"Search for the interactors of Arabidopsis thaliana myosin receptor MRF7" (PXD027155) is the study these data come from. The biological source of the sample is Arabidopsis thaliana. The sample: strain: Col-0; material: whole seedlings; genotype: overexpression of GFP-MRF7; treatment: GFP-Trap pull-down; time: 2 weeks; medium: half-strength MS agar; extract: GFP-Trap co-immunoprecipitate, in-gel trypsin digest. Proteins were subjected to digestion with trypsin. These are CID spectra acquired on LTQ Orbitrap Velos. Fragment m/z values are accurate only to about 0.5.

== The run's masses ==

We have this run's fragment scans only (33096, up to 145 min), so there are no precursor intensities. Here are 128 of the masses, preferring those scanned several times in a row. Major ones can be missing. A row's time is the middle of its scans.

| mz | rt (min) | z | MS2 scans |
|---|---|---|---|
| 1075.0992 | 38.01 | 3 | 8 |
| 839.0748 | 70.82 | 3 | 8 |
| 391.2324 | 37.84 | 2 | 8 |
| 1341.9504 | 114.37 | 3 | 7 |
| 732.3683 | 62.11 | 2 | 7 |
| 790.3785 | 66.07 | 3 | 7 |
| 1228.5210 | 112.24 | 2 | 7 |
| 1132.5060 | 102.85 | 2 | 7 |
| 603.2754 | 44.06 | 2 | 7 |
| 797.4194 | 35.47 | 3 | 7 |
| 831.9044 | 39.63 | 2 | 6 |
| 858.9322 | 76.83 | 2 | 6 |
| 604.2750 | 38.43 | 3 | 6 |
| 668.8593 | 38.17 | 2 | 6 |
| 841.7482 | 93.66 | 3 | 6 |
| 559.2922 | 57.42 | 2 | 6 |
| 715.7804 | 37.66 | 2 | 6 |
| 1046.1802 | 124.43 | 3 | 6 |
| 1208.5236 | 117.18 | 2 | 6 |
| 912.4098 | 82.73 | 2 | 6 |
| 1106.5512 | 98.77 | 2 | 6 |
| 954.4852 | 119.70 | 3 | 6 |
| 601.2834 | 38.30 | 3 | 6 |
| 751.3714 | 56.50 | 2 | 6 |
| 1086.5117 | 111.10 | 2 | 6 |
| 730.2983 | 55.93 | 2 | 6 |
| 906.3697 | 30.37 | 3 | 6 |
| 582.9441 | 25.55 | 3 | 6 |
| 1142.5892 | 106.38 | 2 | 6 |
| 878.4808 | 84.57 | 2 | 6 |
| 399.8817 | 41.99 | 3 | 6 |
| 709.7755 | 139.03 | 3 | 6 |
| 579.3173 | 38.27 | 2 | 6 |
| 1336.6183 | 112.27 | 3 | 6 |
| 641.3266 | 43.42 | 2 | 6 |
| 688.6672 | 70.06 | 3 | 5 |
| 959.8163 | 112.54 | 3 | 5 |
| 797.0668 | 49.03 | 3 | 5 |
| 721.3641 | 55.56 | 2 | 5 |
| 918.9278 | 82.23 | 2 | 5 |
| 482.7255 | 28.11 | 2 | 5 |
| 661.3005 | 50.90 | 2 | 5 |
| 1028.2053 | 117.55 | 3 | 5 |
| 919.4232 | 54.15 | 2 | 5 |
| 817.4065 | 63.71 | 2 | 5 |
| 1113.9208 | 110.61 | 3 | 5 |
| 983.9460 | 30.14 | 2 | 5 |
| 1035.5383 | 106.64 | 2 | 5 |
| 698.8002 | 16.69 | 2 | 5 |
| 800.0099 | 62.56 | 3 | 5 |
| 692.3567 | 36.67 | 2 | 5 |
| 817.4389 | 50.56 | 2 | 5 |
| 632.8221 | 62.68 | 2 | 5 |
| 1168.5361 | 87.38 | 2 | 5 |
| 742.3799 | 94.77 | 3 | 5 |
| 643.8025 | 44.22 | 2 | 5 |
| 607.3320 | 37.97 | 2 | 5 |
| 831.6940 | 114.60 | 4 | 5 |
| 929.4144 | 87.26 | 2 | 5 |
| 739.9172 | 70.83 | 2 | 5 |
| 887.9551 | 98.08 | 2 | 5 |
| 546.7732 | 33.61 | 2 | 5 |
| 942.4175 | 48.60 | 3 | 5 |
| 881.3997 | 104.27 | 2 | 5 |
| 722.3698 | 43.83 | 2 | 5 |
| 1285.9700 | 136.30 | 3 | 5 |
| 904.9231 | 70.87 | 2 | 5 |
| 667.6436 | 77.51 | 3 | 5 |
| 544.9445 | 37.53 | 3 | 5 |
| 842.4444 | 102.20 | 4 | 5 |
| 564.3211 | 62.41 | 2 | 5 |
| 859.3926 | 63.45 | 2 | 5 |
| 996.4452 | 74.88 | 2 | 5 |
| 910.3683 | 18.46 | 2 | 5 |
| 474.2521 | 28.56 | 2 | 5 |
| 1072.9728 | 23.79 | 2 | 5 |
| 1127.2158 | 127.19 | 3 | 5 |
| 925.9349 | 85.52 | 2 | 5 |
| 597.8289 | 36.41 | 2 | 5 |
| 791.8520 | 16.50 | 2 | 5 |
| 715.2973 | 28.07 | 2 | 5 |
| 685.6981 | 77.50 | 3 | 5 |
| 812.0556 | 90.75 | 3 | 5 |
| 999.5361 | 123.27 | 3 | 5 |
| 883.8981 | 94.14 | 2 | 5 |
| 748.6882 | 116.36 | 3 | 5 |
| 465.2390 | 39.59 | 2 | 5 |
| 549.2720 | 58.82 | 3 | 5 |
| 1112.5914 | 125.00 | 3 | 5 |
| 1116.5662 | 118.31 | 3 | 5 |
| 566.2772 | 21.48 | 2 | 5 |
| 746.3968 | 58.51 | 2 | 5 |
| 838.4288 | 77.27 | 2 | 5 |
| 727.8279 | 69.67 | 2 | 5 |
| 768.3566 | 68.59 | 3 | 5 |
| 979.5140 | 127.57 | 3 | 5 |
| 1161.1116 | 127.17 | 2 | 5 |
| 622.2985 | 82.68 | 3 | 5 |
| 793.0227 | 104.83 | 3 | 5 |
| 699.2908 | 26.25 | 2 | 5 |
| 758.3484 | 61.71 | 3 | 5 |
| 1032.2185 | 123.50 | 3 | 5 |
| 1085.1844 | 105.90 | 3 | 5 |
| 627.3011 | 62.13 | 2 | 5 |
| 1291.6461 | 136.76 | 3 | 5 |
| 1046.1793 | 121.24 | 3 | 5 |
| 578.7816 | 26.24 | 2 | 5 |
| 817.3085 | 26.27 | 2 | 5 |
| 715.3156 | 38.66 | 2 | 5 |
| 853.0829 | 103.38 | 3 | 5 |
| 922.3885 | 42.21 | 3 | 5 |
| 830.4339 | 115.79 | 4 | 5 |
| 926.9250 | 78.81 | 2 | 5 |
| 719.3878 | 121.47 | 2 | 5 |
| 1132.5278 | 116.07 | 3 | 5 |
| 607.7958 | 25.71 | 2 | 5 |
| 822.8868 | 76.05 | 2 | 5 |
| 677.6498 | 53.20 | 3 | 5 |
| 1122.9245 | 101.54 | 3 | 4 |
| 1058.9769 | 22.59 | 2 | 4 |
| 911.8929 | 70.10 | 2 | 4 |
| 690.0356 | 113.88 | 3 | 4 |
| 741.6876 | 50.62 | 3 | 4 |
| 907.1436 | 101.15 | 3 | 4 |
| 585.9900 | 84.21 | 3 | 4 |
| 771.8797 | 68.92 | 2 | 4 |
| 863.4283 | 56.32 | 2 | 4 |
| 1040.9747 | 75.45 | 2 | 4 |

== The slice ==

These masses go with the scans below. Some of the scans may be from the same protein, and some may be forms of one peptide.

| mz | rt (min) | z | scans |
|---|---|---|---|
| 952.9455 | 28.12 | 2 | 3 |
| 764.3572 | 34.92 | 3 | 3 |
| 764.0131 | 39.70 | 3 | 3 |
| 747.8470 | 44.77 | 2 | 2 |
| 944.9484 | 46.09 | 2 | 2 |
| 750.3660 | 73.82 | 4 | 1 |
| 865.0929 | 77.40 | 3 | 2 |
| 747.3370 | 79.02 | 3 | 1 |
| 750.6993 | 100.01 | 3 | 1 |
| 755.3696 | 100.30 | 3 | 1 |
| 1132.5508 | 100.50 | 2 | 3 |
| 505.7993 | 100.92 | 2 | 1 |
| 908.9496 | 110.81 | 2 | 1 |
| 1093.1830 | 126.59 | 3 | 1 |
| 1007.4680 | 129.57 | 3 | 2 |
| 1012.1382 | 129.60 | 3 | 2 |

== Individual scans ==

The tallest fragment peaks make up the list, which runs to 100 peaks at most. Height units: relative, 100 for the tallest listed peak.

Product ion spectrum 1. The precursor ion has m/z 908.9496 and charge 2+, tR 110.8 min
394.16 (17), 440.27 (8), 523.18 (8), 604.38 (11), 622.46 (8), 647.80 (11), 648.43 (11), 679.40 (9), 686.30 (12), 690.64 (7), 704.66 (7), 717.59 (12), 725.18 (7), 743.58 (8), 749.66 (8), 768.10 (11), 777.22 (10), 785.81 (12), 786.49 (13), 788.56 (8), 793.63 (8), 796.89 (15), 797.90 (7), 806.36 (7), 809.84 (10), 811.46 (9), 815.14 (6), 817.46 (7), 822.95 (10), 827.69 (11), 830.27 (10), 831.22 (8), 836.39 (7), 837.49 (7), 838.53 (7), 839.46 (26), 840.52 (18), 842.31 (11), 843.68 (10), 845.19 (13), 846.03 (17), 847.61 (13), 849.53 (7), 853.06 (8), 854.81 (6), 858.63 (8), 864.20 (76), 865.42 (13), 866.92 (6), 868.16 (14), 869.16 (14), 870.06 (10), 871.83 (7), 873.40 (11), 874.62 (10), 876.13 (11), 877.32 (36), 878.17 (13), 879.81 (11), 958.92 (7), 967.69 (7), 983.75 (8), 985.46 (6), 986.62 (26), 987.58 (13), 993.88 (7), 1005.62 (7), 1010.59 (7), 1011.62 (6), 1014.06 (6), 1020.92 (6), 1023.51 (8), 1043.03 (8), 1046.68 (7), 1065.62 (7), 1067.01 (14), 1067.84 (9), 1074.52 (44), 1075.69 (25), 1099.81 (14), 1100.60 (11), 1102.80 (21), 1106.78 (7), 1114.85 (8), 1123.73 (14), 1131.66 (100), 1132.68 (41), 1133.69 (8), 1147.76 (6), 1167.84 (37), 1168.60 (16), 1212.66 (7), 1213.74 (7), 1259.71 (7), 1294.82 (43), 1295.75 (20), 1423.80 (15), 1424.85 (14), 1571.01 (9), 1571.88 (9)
Sequence: M[Oxidation]VFEYGPLM[Oxidation]LTDLQK (secure)
Source protein: Pulmonary surfactant-associated protein B (At5g01800, Q9LZW6)
Peaks accounted for: 604.38 y5 | 717.59 y6 | 864.20 y7 | 1074.52 y9 | 1131.66 y10 | 1294.82 y11 | 647.80 y11++ | 1423.80 y12 | 1571.01 y13 | 394.16 b3 | 523.18 b4 | 686.30 b5 | 1213.74 b10 | 1075.69 y9 isotope | 1132.68 y10 isotope | 1295.75 y11 isotope | 1424.85 y12 isotope | 1571.88 y13 isotope

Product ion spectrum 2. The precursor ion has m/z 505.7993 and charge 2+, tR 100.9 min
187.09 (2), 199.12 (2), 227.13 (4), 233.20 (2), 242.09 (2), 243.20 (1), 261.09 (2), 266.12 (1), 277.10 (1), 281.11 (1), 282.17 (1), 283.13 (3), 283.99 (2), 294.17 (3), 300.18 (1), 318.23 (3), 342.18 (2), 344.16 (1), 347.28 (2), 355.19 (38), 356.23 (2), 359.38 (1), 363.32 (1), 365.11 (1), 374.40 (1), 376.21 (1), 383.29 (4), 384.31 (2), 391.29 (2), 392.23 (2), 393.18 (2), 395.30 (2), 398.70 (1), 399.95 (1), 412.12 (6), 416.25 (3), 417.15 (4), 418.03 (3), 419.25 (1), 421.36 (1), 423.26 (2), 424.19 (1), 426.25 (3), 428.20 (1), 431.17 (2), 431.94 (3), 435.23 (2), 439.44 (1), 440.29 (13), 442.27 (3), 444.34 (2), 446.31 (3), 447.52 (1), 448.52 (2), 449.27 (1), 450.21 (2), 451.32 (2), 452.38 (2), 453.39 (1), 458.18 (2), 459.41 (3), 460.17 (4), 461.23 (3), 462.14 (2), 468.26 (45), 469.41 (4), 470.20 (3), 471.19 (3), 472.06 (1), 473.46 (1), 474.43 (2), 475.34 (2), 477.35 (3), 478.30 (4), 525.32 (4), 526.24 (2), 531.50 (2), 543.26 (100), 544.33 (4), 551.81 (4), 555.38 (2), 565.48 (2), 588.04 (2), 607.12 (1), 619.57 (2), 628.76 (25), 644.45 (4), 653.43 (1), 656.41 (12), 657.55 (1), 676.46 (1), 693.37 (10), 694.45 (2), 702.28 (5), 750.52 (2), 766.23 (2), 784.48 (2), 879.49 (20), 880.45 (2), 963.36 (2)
Sequence: IIQLPQGEL (secure)
Source protein: ATP synthase subunit a, chloroplastic (atpI, P56758)
Peaks accounted for: 318.23 y3 | 446.31 y4 | 543.26 y5 | 656.41 y6 | 227.13 b2 | 355.19 b3 | 468.26 b4 | 565.48 b5 | 693.37 b6 | 750.52 b7 | 879.49 b8 | 525.32 y5-H2O | 199.12 a2 | 440.29 a4 | 356.23 b3 isotope | 469.41 b4 isotope | 544.33 y5 isotope | 657.55 y6 isotope | 694.45 b6 isotope

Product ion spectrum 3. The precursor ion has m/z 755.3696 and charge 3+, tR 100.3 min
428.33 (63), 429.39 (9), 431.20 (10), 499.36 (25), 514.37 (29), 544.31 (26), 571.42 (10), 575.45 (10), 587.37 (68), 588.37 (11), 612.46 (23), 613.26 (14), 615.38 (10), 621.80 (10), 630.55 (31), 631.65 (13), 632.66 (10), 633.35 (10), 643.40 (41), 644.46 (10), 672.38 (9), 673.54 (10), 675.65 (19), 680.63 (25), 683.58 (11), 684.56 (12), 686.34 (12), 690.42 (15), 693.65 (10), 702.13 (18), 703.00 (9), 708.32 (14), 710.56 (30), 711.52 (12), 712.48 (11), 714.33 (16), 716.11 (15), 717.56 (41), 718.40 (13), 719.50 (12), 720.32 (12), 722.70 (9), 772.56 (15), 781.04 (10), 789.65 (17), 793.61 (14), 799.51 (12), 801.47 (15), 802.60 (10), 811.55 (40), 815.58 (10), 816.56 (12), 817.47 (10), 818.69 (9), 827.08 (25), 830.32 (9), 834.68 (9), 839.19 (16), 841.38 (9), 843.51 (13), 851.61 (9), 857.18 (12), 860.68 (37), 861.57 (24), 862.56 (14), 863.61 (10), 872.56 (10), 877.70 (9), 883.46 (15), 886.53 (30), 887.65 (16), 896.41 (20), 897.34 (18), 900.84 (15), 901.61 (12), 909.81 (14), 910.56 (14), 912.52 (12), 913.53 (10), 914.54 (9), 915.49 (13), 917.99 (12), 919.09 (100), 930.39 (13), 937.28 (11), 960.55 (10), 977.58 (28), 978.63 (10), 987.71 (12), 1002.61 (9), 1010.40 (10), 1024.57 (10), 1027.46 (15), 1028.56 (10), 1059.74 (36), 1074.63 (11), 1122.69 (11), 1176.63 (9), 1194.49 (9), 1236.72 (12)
Sequence: SDLDIVSNASC[Propionamide]TTNC[Carbamidomethyl]LAPLAK (probable)
Source protein: Glyceraldehyde-3-phosphate dehydrogenase GAPC2, cytosolic (GAPC2, Q9FX54) (or a close relative)
Peaks accounted for: 428.33 y4 | 499.36 y5 | 612.46 y6 | 772.56 y7 | 886.53 y8 | 675.65 y12++ | 811.55 y15++ | 860.68 y16++ | 431.20 b4 | 544.31 b5 | 643.40 b6 | 915.49 b9 | 1002.61 b10 | 1176.63 b11 | 827.08 b15++ | 883.46 b16++ | 919.09 b17++ | 1059.74 b20++ | 630.55 b12-H2O++ | 429.39 y4 isotope | 644.46 b6 isotope | 887.65 y8 isotope

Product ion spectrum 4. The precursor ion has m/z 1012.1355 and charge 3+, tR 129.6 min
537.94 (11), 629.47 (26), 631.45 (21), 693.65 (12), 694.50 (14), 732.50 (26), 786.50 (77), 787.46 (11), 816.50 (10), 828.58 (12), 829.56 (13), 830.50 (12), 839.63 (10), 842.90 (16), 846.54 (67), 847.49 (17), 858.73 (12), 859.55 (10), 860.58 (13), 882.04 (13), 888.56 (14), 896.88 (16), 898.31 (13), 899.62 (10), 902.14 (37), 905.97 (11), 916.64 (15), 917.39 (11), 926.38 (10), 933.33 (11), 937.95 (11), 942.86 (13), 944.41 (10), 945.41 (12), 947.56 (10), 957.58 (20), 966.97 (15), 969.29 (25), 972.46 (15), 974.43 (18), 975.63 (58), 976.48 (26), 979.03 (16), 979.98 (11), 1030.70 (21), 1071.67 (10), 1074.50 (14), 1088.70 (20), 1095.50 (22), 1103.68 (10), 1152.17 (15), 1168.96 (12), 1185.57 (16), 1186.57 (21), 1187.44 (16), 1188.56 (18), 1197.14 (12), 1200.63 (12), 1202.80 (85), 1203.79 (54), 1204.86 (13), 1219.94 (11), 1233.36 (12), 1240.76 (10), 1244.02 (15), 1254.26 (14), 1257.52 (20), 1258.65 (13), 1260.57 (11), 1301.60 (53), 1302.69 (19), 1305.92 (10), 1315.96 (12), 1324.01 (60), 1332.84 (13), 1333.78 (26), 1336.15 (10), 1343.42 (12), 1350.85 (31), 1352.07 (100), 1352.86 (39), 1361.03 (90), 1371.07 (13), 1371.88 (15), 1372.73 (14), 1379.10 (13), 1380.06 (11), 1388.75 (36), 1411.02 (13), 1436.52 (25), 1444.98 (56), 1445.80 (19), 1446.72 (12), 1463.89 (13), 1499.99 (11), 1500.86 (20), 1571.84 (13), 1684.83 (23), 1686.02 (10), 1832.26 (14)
Sequence: NAEPTEC[Carbamidomethyl]E[Methyl]EQVAQALFDLENTNQELK (outside chance); alternatively NAEPTE[Methyl]C[Carbamidomethyl]EEQVAQALFDLENTNQELK (outside chance); alternatively NAE[Methyl]PTEC[Carbamidomethyl]EEQVAQALFDLENTNQELK (outside chance); alternatively NAEPTEC[Carbamidomethyl]EE[Methyl]QVAQALFDLENTNQELK (outside chance)
Source protein: Small ribosomal subunit protein eS7x (RPS7C, Q8LD03)
Peaks accounted for (top candidate): 631.45 y5 | 732.50 y6 | 846.54 y7 | 975.63 y8 | 1088.70 y9 | 1350.85 y11 | 1463.89 y12 | 1197.14 y20++ | 1361.03 y23++ | 945.41 b8 | 1074.50 b9 | 1301.60 b11 | 1571.84 b14 | 786.50 b14++ | 1684.83 b15 | 842.90 b15++ | 916.64 b16++ | 1030.70 b18++ | 1152.17 b20++ | 1202.80 b21++ | 1324.01 b23++ | 1444.98 b25++ | 957.58 y8-H2O | 1071.67 y9-NH3 | 1185.57 b10-NH3 | 847.49 y7 isotope | 976.48 y8 isotope | 1302.69 b11 isotope | 1686.02 b15 isotope

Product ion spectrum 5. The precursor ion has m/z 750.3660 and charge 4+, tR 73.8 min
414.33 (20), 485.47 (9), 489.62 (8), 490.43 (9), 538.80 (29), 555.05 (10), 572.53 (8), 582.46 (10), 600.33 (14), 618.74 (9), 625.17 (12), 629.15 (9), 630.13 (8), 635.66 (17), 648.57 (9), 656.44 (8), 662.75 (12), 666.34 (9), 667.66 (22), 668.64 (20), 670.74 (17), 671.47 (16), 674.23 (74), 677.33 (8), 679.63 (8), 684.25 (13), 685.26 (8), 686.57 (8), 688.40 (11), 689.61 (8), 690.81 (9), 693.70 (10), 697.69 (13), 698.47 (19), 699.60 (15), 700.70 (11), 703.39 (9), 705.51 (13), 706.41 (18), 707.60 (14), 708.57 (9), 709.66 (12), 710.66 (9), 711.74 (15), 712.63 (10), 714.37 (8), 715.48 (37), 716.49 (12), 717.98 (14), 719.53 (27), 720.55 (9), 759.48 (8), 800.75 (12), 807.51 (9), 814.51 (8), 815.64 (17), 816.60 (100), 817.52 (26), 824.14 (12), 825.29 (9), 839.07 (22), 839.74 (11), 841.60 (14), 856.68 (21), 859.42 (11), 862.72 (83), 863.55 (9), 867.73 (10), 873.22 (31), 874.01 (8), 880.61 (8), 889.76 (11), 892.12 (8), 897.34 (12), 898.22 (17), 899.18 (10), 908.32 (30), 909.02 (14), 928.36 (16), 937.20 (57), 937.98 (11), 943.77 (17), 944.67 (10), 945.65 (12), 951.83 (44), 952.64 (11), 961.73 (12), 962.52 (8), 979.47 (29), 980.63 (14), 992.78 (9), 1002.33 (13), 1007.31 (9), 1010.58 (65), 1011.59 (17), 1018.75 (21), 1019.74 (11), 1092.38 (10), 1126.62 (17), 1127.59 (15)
Sequence: RKPTSGAGGGGASGGAAGSM[Oxidation]LQFYTDDAPGLK (probable)
Source protein: Protein transport protein Sec61 subunit beta (At2g45070, P38389)
Peaks accounted for: 414.33 y4 | 485.47 y5 | 600.33 y6 | 715.48 y7 | 979.47 y9 | 1126.62 y10 | 698.47 b7 | 635.66 b16++ | 873.22 b21++ | 937.20 b22++ | 1010.58 b23++ | 674.23 b23+++ | 862.72 b28+++ | 951.83 b31+++ | 892.12 y17-H2O++ | 816.60 y8 or b20++ | 716.49 y7 isotope | 980.63 y9 isotope | 1127.59 y10 isotope

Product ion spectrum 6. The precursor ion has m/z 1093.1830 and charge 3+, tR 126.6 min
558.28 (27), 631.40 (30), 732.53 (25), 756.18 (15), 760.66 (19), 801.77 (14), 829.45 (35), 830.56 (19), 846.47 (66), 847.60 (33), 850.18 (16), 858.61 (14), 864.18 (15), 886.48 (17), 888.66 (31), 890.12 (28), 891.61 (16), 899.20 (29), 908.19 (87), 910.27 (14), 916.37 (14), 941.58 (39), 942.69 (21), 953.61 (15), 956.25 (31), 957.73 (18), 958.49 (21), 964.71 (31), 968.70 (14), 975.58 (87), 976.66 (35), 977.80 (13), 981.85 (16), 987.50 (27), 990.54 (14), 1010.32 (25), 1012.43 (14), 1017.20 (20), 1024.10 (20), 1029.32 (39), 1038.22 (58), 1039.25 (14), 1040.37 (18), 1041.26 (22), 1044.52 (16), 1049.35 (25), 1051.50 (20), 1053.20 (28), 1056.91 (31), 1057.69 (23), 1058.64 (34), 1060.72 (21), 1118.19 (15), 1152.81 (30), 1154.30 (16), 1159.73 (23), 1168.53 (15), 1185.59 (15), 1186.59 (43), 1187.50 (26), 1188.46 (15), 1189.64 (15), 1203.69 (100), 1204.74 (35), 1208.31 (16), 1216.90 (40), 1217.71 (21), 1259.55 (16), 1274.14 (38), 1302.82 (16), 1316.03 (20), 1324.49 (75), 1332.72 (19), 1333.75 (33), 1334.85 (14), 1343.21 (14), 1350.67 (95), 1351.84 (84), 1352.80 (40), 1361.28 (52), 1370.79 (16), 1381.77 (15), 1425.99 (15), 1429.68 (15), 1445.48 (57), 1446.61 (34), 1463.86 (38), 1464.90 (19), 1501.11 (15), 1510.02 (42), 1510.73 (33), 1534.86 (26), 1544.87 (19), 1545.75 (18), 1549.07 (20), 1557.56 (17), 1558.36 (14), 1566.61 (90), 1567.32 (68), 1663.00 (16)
Sequence: DKNAEPTE[Methyl]C[Carbamidomethyl]EEQVAQALFDLENTNQELK (uncertain); alternatively DKNAEPTEC[Carbamidomethyl]E[Methyl]EQVAQALFDLENTNQELK (outside chance); alternatively DKNAE[Methyl]PTEC[Carbamidomethyl]EEQVAQALFDLENTNQELK (outside chance); alternatively D[Methyl]KNAEPTEC[Carbamidomethyl]EEQVAQALFDLENTNQELK (outside chance)
Source protein: Small ribosomal subunit protein eS7x (RPS7C, Q8LD03), if the peptide is right
Peaks accounted for (top candidate): 631.40 y5 | 732.53 y6 | 846.47 y7 | 975.58 y8 | 1203.69 y10 | 1350.67 y11 | 1463.86 y12 | 1534.86 y13 | 1663.00 y14 | 558.28 b5 | 908.19 b16++ | 964.71 b17++ | 1038.22 b18++ | 1216.90 b21++ | 1324.49 b23++ | 1445.48 b25++ | 1510.02 b26++ | 1566.61 b27++ | 958.49 y8-NH3 | 1185.59 y10-H2O | 1332.72 y11-H2O | 847.60 y7 isotope | 976.66 y8 isotope | 1204.74 y10 isotope | 1351.84 y11 isotope | 1464.90 y12 isotope

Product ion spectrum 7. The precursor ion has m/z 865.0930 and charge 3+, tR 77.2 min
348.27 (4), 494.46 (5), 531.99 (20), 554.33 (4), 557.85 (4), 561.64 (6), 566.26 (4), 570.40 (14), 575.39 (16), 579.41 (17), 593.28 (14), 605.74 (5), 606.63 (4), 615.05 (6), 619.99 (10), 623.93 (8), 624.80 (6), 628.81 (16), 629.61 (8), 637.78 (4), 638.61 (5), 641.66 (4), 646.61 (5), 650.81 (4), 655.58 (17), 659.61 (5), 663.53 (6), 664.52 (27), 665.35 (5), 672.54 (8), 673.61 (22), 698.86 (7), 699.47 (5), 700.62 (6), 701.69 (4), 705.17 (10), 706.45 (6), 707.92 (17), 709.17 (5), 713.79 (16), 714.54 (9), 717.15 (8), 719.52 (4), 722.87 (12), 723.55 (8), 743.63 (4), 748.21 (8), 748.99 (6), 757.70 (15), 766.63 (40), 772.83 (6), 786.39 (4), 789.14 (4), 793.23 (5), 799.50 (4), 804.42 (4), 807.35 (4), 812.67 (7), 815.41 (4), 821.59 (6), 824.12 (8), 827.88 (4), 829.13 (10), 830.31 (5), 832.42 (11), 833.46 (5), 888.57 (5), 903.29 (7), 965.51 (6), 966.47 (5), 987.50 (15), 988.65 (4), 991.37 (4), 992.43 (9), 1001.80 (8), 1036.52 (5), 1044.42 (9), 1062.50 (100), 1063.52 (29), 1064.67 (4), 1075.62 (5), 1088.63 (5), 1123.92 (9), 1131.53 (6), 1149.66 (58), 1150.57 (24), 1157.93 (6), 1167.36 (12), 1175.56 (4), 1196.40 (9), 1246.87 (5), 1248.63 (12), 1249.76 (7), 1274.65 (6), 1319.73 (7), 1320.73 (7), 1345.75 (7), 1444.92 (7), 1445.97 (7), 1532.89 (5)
Sequence: unassigned

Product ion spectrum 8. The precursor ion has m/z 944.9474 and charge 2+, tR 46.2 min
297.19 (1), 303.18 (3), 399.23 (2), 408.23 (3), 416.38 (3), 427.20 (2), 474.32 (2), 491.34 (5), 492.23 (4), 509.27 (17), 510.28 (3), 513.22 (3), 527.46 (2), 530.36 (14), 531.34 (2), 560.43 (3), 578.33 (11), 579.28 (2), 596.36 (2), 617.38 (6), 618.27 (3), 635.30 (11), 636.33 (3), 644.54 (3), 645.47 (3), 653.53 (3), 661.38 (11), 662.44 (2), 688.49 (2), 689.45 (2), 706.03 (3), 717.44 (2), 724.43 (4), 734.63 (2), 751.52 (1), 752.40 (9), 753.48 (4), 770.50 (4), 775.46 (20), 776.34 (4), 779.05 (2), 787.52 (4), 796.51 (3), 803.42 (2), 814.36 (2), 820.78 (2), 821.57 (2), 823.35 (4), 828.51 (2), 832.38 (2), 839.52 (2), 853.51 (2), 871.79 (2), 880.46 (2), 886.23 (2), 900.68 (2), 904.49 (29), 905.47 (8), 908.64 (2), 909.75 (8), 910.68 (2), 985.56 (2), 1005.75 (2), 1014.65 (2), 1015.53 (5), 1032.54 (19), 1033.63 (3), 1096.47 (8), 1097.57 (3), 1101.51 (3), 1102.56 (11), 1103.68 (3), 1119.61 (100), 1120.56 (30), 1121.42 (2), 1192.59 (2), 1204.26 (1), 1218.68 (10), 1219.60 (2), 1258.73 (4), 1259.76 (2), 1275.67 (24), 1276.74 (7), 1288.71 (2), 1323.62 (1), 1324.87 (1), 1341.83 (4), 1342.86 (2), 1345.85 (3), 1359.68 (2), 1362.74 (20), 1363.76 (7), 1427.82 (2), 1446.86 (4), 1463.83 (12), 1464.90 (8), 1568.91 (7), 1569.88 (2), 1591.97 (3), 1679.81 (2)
Sequence: EPAQTSGVSQENMNLQR (secure)
Source protein: GTD-binding domain-containing protein (At2g24140, A0A1P8AZT2)
Peaks accounted for: 303.18 y2 | 416.38 y3 | 530.36 y4 | 661.38 y5 | 775.46 y6 | 904.49 y7 | 1032.54 y8 | 1119.61 y9 | 560.43 y9++ | 1218.68 y10 | 1275.67 y11 | 1362.74 y12 | 1463.83 y13 | 796.51 y14++ | 880.46 y16++ | 770.50 b8 | 985.56 b10 | 1359.68 b13 | 399.23 y3-NH3 | 1015.53 y8-NH3 | 1101.51 y9-H2O | 1102.56 y9-NH3 | 1258.73 y11-NH3 | 408.23 b4-H2O | 509.27 b5-H2O | 596.36 b6-H2O | 752.40 b8-H2O | 839.52 b9-H2O | 1096.47 b11-H2O | 1568.91 b15-H2O | 531.34 y4 isotope | 662.44 y5 isotope | 776.34 y6 isotope | 905.47 y7 isotope | 1033.63 y8 isotope | 1103.68 y9-NH3 isotope | 1120.56 y9 isotope | 1219.60 y10 isotope | 1259.76 y11-NH3 isotope | 1276.74 y11 isotope | 1363.76 y12 isotope | 1464.90 y13 isotope

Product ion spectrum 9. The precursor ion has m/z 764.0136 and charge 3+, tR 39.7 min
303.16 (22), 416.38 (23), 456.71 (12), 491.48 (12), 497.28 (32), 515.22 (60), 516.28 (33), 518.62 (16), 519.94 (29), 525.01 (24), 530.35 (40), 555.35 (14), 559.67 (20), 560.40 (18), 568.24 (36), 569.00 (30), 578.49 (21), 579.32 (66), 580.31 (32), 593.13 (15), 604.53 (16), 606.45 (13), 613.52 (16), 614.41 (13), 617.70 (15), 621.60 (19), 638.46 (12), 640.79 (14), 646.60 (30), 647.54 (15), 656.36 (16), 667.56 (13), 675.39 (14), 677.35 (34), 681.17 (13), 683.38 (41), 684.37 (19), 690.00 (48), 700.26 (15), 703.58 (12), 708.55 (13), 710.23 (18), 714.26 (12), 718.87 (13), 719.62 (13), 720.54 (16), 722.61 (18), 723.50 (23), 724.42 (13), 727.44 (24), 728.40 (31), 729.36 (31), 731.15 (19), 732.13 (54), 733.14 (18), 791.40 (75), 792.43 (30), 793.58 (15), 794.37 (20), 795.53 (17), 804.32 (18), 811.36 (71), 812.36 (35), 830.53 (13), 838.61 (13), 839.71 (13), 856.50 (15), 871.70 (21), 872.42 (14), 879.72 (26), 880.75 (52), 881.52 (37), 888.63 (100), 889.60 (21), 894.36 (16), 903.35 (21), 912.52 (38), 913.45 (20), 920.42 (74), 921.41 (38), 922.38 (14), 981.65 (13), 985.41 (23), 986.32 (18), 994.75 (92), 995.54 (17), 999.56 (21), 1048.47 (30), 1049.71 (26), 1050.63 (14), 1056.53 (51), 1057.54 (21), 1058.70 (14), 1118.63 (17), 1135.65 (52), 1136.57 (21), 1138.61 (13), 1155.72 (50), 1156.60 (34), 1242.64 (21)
Relative to scan 8, this peptide measures about 401.14 Da heavier. The peaks in common include scan 8's y2, y3 and y4.
Sequence: C[Carbamidomethyl]N[Ammonia-loss]KEPAQTSGVSQENM[Oxidation]NLQR (uncertain)
Source protein: GTD-binding domain-containing protein (At2g24140, A0A1P8AZT2), if the peptide is right
Peaks accounted for: 303.16 y2 | 416.38 y3 | 530.35 y4 | 677.35 y5 | 791.40 y6 | 920.42 y7 | 1048.47 y8 | 1135.65 y9 | 646.60 y11++ | 690.00 y12++ | 804.32 y14++ | 888.63 y16++ | 515.22 b4 | 683.38 b6 | 811.36 b7 | 912.52 b8 | 456.71 b8++ | 1056.53 b10 | 578.49 b11++ | 1242.64 b12 | 880.75 b16++ | 994.75 b18++ | 794.37 b7-NH3 | 519.94 b10-H2O++ | 684.37 b6 isotope | 792.43 y6 isotope | 812.36 b7 isotope | 913.45 b8 isotope | 921.41 y7 isotope | 1057.54 b10 isotope | 1136.57 y9 isotope

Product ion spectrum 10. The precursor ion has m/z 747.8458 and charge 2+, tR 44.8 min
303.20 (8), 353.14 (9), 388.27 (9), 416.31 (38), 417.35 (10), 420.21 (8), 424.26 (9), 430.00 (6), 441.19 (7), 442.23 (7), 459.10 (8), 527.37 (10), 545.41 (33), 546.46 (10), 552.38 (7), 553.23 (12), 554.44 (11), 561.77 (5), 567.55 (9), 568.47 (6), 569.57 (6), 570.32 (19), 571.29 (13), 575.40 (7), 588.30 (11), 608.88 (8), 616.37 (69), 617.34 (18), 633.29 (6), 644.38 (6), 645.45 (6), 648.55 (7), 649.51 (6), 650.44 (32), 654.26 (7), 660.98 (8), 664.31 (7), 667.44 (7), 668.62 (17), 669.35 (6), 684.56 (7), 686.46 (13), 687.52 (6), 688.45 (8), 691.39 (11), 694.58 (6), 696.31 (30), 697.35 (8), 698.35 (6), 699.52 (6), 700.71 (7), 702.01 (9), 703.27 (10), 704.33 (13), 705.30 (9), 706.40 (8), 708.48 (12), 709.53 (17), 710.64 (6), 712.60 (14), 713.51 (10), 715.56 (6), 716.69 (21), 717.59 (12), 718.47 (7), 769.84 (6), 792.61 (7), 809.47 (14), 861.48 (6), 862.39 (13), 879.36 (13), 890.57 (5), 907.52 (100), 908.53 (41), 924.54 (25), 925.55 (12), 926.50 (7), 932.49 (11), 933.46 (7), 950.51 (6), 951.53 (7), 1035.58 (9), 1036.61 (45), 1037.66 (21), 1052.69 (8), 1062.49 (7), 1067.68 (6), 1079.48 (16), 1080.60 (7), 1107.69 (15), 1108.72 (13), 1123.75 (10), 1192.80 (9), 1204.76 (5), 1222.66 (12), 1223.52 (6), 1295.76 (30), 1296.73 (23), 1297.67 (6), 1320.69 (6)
Sequence: SANDAEYQAELQR (secure)
Source protein: GTD-binding domain-containing protein (At2g24140, A0A1P8AZT2)
Peaks accounted for: 303.20 y2 | 416.31 y3 | 545.41 y4 | 616.37 y5 | 907.52 y7 | 1036.61 y8 | 1107.69 y9 | 1222.66 y10 | 388.27 b4 | 459.10 b5 | 588.30 b6 | 879.36 b8 | 950.51 b9 | 1079.48 b10 | 1320.69 b12 | 527.37 y4-H2O | 890.57 y7-NH3 | 441.19 b5-H2O | 570.32 b6-H2O | 861.48 b8-H2O | 862.39 b8-NH3 | 932.49 b9-H2O | 1062.49 b10-NH3 | 417.35 y3 isotope | 546.46 y4 isotope | 617.34 y5 isotope | 908.53 y7 isotope | 1037.66 y8 isotope | 1080.60 b10 isotope | 1223.52 y10 isotope

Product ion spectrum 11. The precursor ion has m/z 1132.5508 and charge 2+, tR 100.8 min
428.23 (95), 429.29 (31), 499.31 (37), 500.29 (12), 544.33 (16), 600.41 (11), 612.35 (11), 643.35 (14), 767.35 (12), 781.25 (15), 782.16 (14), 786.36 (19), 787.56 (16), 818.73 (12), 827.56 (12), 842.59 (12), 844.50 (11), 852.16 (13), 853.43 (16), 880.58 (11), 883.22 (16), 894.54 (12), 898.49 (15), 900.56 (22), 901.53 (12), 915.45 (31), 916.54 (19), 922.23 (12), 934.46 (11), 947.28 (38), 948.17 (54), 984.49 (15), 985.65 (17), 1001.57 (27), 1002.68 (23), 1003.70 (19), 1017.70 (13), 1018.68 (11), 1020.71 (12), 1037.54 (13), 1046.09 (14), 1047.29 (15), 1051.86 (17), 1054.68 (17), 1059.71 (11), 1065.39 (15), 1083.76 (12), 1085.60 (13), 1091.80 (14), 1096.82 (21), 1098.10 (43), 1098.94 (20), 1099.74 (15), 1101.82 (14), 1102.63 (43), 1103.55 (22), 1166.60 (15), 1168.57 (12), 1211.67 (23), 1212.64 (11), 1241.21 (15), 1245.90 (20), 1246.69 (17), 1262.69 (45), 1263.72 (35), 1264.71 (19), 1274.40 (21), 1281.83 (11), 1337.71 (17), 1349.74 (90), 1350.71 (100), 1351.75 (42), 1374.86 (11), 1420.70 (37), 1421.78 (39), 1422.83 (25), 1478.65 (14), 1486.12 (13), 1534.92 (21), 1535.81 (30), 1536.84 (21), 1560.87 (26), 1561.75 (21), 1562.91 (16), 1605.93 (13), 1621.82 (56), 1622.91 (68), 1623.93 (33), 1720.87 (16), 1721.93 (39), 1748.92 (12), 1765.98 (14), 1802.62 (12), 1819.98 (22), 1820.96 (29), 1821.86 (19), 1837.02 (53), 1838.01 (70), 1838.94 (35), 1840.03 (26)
Same neutral mass as scan 3, in a different charge state and at about the same time. A modification may sit on another residue here, which would move the fragments between the two sites. The peaks in common include that scan's b5, b6, b9, y4, y5 and y6.
Sequence: SDLDIVSNASC[Carbamidomethyl]TTNC[Propionamide]LAPLAK (probable)
Source protein: Glyceraldehyde-3-phosphate dehydrogenase GAPC2, cytosolic (GAPC2, Q9FX54) (or a close relative)
Peaks accounted for: 428.23 y4 | 499.31 y5 | 612.35 y6 | 786.36 y7 | 900.56 y8 | 1001.57 y9 | 1102.63 y10 | 1262.69 y11 | 1349.74 y12 | 1420.70 y13 | 1621.82 y15 | 1720.87 y16 | 544.33 b5 | 643.35 b6 | 844.50 b8 | 915.45 b9 | 1478.65 b14 | 1085.60 y10-NH3 | 898.49 b9-NH3 | 984.49 b10-H2O | 429.29 y4 isotope | 500.29 y5 isotope | 901.53 y8 isotope | 916.54 b9 isotope | 1103.55 y10 isotope | 1263.72 y11 isotope | 1421.78 y13 isotope | 1622.91 y15 isotope

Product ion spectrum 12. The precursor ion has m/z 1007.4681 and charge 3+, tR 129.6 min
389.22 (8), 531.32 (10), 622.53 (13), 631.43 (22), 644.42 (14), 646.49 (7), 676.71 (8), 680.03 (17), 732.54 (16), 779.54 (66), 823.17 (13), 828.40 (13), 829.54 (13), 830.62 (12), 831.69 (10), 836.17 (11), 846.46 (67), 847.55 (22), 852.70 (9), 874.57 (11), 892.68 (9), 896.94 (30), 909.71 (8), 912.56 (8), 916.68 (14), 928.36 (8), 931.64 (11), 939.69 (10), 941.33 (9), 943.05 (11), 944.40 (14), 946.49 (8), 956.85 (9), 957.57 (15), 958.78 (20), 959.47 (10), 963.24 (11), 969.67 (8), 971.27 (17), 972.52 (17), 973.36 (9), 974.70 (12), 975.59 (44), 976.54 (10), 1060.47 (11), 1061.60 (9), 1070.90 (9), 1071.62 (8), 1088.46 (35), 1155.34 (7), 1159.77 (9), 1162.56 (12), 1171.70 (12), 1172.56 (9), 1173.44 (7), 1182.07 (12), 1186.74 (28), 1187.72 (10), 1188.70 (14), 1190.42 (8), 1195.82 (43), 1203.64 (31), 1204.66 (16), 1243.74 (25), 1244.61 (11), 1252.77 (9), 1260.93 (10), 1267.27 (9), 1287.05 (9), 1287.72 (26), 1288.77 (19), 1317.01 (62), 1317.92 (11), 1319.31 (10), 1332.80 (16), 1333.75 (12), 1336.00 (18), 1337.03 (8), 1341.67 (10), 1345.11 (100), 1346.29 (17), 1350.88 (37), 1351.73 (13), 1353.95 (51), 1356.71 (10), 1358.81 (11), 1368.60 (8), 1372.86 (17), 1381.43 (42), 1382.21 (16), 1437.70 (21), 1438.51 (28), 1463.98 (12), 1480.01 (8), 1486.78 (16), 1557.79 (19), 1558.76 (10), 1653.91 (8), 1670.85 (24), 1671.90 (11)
Sequence: NAEPTEC[Carbamidomethyl]EEQVAQALFDLENTNQELK (secure)
Source protein: Small ribosomal subunit protein eS7x (RPS7C, Q8LD03)
Peaks accounted for: 389.22 y3 | 631.43 y5 | 732.54 y6 | 846.46 y7 | 975.59 y8 | 1203.64 y10 | 1350.88 y11 | 1463.98 y12 | 1190.42 y20++ | 1353.95 y23++ | 1060.47 b9 | 1188.70 b10 | 1287.72 b11 | 1486.78 b13 | 1557.79 b14 | 779.54 b14++ | 1670.85 b15 | 836.17 b15++ | 909.71 b16++ | 1195.82 b21++ | 1252.77 b22++ | 1317.01 b23++ | 1381.43 b24++ | 1437.70 b25++ | 957.57 y8-H2O | 1071.62 y9-NH3 | 1341.67 b12-NH3 | 1088.46 b19++ or y9 | 1186.74 b21-H2O++ or y10-NH3 | 847.55 y7 isotope | 976.54 y8 isotope | 1061.60 b9 isotope | 1204.66 y10 isotope | 1288.77 b11 isotope | 1351.73 y11 isotope | 1558.76 b14 isotope | 1671.90 b15 isotope

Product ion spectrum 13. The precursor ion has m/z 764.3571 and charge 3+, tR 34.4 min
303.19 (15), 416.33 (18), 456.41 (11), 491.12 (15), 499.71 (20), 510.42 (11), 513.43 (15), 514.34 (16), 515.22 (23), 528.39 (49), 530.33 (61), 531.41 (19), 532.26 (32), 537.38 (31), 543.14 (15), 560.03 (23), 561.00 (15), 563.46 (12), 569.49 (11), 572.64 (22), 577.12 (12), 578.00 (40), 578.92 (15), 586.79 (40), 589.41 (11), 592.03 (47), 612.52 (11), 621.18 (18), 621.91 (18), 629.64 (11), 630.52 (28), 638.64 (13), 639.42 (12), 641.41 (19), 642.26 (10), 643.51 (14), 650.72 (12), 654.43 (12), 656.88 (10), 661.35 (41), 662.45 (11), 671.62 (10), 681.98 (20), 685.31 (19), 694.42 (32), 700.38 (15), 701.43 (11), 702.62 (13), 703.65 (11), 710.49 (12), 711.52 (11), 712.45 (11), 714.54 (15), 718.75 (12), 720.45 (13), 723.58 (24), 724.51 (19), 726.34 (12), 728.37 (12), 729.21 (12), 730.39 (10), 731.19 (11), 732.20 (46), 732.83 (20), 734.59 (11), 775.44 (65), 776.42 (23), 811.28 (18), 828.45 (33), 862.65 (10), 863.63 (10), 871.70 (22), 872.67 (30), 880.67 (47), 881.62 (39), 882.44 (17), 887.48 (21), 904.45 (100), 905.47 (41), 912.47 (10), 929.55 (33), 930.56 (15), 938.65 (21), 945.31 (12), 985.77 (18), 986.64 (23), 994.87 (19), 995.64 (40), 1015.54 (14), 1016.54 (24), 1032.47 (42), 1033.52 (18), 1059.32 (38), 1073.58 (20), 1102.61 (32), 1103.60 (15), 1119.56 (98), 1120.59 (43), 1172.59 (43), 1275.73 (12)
Compared with scan 8, this peptide measures about 402.17 Da heavier. Shared peaks include scan 8's y4, y5, y6, y7, y8, y9, y11 and y16++. Moved by the same mass: scan 8's b8 to 1172.59 (b11 here).
Sequence: C[Carbamidomethyl]NKEPAQTSGVSQENMNLQR (secure)
Source protein: GTD-binding domain-containing protein (At2g24140, A0A1P8AZT2)
Peaks accounted for: 303.19 y2 | 416.33 y3 | 530.33 y4 | 661.35 y5 | 775.44 y6 | 904.45 y7 | 1032.47 y8 | 1119.56 y9 | 1275.73 y11 | 638.64 y11++ | 681.98 y12++ | 732.20 y13++ | 880.67 y16++ | 532.26 b4 | 700.38 b6 | 828.45 b7 | 1016.54 b9 | 1073.58 b10 | 537.38 b10++ | 1172.59 b11 | 586.79 b11++ | 630.52 b12++ | 694.42 b13++ | 938.65 b17++ | 1059.32 b19++ | 887.48 y7-NH3 | 1015.54 y8-NH3 | 515.22 b4-NH3 | 528.39 b10-H2O++ | 578.00 b11-H2O++ | 929.55 b8 or b17-H2O++ | 531.41 y4 isotope | 662.45 y5 isotope | 776.42 y6 isotope | 905.47 y7 isotope | 1033.52 y8 isotope | 1120.59 y9 isotope

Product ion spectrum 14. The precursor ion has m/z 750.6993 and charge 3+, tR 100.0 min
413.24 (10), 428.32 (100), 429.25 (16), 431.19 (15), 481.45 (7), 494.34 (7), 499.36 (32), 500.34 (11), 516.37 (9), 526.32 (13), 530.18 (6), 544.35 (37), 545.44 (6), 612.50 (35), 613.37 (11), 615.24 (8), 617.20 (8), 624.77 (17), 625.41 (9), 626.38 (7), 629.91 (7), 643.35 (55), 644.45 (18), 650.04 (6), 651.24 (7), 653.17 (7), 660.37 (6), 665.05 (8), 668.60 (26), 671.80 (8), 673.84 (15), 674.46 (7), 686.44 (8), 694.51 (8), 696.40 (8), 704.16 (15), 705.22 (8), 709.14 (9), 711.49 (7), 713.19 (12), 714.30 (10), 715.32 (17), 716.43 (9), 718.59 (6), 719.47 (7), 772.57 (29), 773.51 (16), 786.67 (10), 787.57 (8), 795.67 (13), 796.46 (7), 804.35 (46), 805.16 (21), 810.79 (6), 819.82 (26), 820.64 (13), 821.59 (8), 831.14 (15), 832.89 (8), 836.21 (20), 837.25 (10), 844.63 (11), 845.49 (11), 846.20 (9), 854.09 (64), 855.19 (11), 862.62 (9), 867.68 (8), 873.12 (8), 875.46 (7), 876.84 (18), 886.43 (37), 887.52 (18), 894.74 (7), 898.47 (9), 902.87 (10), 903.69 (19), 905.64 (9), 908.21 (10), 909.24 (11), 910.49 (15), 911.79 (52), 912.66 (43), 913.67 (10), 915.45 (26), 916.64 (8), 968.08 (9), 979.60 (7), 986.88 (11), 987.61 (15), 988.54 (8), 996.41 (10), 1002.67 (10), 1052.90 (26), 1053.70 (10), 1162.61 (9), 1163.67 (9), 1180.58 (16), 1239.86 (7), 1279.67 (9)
Against scan 3, the neutral mass is about 14.01 Da lighter. The peaks in common include that scan's b5, b6, b9, y4, y5, y6, y7 and y8. Moved by the same mass, divided by the ion's charge: scan 3's b11 to 1162.61, b15++ to 819.82, b17++ to 911.79, y12++ to 668.60, y15++ to 804.35.
Sequence: SDLDIVSNASC[Carbamidomethyl]TTNC[Carbamidomethyl]LAPLAK (secure)
Source protein: Glyceraldehyde-3-phosphate dehydrogenase GAPC2, cytosolic (GAPC2, Q9FX54) (or a close relative)
Peaks accounted for: 428.32 y4 | 499.36 y5 | 612.50 y6 | 772.57 y7 | 886.43 y8 | 987.61 y9 | 494.34 y9++ | 624.77 y11++ | 668.60 y12++ | 704.16 y13++ | 804.35 y15++ | 854.09 y16++ | 910.49 y17++ | 968.08 y18++ | 431.19 b4 | 544.35 b5 | 643.35 b6 | 915.45 b9 | 1162.61 b11 | 819.82 b15++ | 911.79 b17++ | 413.24 b4-H2O | 526.32 b5-H2O | 898.47 b9-NH3 | 673.84 b13-H2O++ | 429.25 y4 isotope | 500.34 y5 isotope | 545.44 b5 isotope | 613.37 y6 isotope | 644.45 b6 isotope | 773.51 y7 isotope | 887.52 y8 isotope | 916.64 b9 isotope | 988.54 y9 isotope

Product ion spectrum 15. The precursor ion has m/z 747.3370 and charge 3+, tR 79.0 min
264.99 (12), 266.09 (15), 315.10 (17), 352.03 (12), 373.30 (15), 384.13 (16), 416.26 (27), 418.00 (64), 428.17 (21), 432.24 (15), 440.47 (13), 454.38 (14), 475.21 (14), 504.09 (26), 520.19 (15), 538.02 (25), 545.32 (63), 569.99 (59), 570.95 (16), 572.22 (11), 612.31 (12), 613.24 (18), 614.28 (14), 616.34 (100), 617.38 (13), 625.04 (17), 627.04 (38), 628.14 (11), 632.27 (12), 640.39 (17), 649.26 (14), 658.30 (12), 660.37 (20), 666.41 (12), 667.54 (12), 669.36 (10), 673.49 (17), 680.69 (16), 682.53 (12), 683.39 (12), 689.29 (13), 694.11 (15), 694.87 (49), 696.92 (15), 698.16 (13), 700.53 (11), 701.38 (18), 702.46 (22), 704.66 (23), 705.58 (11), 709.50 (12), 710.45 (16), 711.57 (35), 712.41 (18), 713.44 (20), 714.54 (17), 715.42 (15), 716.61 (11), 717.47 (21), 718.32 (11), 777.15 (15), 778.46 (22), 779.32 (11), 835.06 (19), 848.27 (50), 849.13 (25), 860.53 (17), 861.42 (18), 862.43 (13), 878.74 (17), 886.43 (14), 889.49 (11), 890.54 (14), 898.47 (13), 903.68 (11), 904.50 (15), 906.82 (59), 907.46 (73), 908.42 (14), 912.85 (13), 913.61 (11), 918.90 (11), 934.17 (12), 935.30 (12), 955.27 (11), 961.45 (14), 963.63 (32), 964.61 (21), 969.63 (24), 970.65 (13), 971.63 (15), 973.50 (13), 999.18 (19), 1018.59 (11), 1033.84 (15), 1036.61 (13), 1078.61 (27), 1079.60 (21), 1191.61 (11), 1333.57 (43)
Relative to scan 10, this peptide measures about 745.31 Da heavier. The peaks in common include that scan's y3, y4, y5, y7 and y8. Shifted by that mass: scan 10's b6 to 1333.57 (b13 here).
Sequence: DQALGSC[Propionamide]SANDAEYQAELQR (favoured)
Source protein: GTD-binding domain-containing protein (At2g24140, A0A1P8AZT2), if the peptide is right
Peaks accounted for: 416.26 y3 | 545.32 y4 | 616.34 y5 | 907.46 y7 | 1036.61 y8 | 835.06 y14++ | 906.82 y16++ | 963.63 y17++ | 999.18 y18++ | 315.10 b3 | 428.17 b4 | 572.22 b6 | 1333.57 b13 | 848.27 b16++ | 912.85 b17++ | 969.63 b18++ | 889.49 y7-H2O | 617.38 y5 isotope | 908.42 y7 isotope

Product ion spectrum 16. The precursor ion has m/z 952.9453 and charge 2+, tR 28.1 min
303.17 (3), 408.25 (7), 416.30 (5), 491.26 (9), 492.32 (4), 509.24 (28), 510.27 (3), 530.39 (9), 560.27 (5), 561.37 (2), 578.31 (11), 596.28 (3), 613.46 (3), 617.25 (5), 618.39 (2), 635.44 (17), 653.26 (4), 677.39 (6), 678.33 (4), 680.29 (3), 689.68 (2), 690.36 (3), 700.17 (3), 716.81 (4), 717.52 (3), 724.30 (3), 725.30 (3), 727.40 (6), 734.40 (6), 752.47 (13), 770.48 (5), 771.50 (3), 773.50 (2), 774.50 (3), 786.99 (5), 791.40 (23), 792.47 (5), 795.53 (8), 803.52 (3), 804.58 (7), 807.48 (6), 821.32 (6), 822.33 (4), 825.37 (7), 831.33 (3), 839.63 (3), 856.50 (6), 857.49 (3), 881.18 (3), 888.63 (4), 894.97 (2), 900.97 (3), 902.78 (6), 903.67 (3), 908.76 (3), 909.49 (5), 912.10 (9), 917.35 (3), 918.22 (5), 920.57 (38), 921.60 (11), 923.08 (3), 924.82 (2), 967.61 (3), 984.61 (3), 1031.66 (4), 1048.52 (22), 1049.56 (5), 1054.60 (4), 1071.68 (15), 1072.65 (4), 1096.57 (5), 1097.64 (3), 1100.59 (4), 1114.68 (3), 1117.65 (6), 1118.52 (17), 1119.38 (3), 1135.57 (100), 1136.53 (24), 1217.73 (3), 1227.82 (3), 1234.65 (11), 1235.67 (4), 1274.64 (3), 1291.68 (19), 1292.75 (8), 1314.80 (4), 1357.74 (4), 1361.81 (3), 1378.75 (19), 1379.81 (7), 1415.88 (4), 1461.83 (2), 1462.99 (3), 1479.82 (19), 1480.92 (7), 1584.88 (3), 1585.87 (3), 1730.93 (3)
Relative to scan 8, this peptide measures about 16.00 Da heavier. Recurring here: scan 8's b8, y2, y3 and y4. Moved by the same mass: that scan's y5 to 677.39, y6 to 791.40, y7 to 920.57, y8 to 1048.52, y9 to 1135.57.
Sequence: EPAQTSGVSQENM[Oxidation]NLQR (secure)
Source protein: GTD-binding domain-containing protein (At2g24140, A0A1P8AZT2)
Peaks accounted for: 303.17 y2 | 416.30 y3 | 530.39 y4 | 677.39 y5 | 791.40 y6 | 920.57 y7 | 1048.52 y8 | 1135.57 y9 | 1234.65 y10 | 1291.68 y11 | 1378.75 y12 | 1479.82 y13 | 770.48 b8 | 857.49 b9 | 1114.68 b11 | 1730.93 b16 | 773.50 y6-H2O | 774.50 y6-NH3 | 1117.65 y9-H2O | 1118.52 y9-NH3 | 1274.64 y11-NH3 | 795.53 y14-H2O++ | 408.25 b4-H2O | 509.24 b5-H2O | 596.28 b6-H2O | 653.26 b7-H2O | 752.47 b8-H2O | 967.61 b10-H2O | 1096.57 b11-H2O | 792.47 y6 isotope | 921.60 y7 isotope | 1049.56 y8 isotope | 1119.38 y9-NH3 isotope | 1136.53 y9 isotope | 1235.67 y10 isotope | 1292.75 y11 isotope | 1379.81 y12 isotope | 1480.92 y13 isotope

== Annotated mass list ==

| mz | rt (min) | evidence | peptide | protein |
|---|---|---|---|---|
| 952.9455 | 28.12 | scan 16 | EPAQTSGVSQENM[Oxidation]NLQR | GTD-binding domain-containing protein (A0A1P8AZT2) |
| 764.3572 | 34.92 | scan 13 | C[Carbamidomethyl]NKEPAQTSGVSQENMNLQR | GTD-binding domain-containing protein (A0A1P8AZT2) |
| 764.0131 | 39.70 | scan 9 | C[Carbamidomethyl]N[Ammonia-loss]KEPAQTSGVSQENM[Oxidation]NLQR (uncertain) | GTD-binding domain-containing protein (A0A1P8AZT2), if the peptide is right |
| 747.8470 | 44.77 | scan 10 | SANDAEYQAELQR | GTD-binding domain-containing protein (A0A1P8AZT2) |
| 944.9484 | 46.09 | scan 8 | EPAQTSGVSQENMNLQR | GTD-binding domain-containing protein (A0A1P8AZT2) |
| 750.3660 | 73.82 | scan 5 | RKPTSGAGGGGASGGAAGSM[Oxidation]LQFYTDDAPGLK | At2g45070 |
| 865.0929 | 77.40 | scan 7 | unknown | - |
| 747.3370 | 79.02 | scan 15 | DQALGSC[Propionamide]SANDAEYQAELQR (uncertain) | GTD-binding domain-containing protein (A0A1P8AZT2), if the peptide is right |
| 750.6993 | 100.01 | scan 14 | SDLDIVSNASC[Carbamidomethyl]TTNC[Carbamidomethyl]LAPLAK | GAPC2 (or a close relative) |
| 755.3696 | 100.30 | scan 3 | SDLDIVSNASC[Propionamide]TTNC[Carbamidomethyl]LAPLAK | GAPC2 (or a close relative) |
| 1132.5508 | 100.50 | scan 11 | SDLDIVSNASC[Carbamidomethyl]TTNC[Propionamide]LAPLAK | GAPC2 (or a close relative) |
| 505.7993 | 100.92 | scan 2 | IIQLPQGEL | atpI |
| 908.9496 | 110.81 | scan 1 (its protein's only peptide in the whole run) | M[Oxidation]VFEYGPLM[Oxidation]LTDLQK | Pulmonary surfactant-associated protein B (Q9LZW6) (rests on one peptide) |
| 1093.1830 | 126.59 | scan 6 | DKNAEPTE[Methyl]C[Carbamidomethyl]EEQVAQALFDLENTNQELK (only a guess) | RPS7C, if the peptide is right |
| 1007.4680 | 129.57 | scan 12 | NAEPTEC[Carbamidomethyl]EEQVAQALFDLENTNQELK | RPS7C |
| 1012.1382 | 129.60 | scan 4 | NAEPTEC[Carbamidomethyl]E[Methyl]EQVAQALFDLENTNQELK (site uncertain) | RPS7C |

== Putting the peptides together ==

- Scans 8, 10, 13 and 16: 3 peptides of GTD-binding domain-containing protein (At2g24140, A0A1P8AZT2). These scans cover residues 248-260 and 273-292 of its 324 residues. Scans 9 and 15 may belong here too.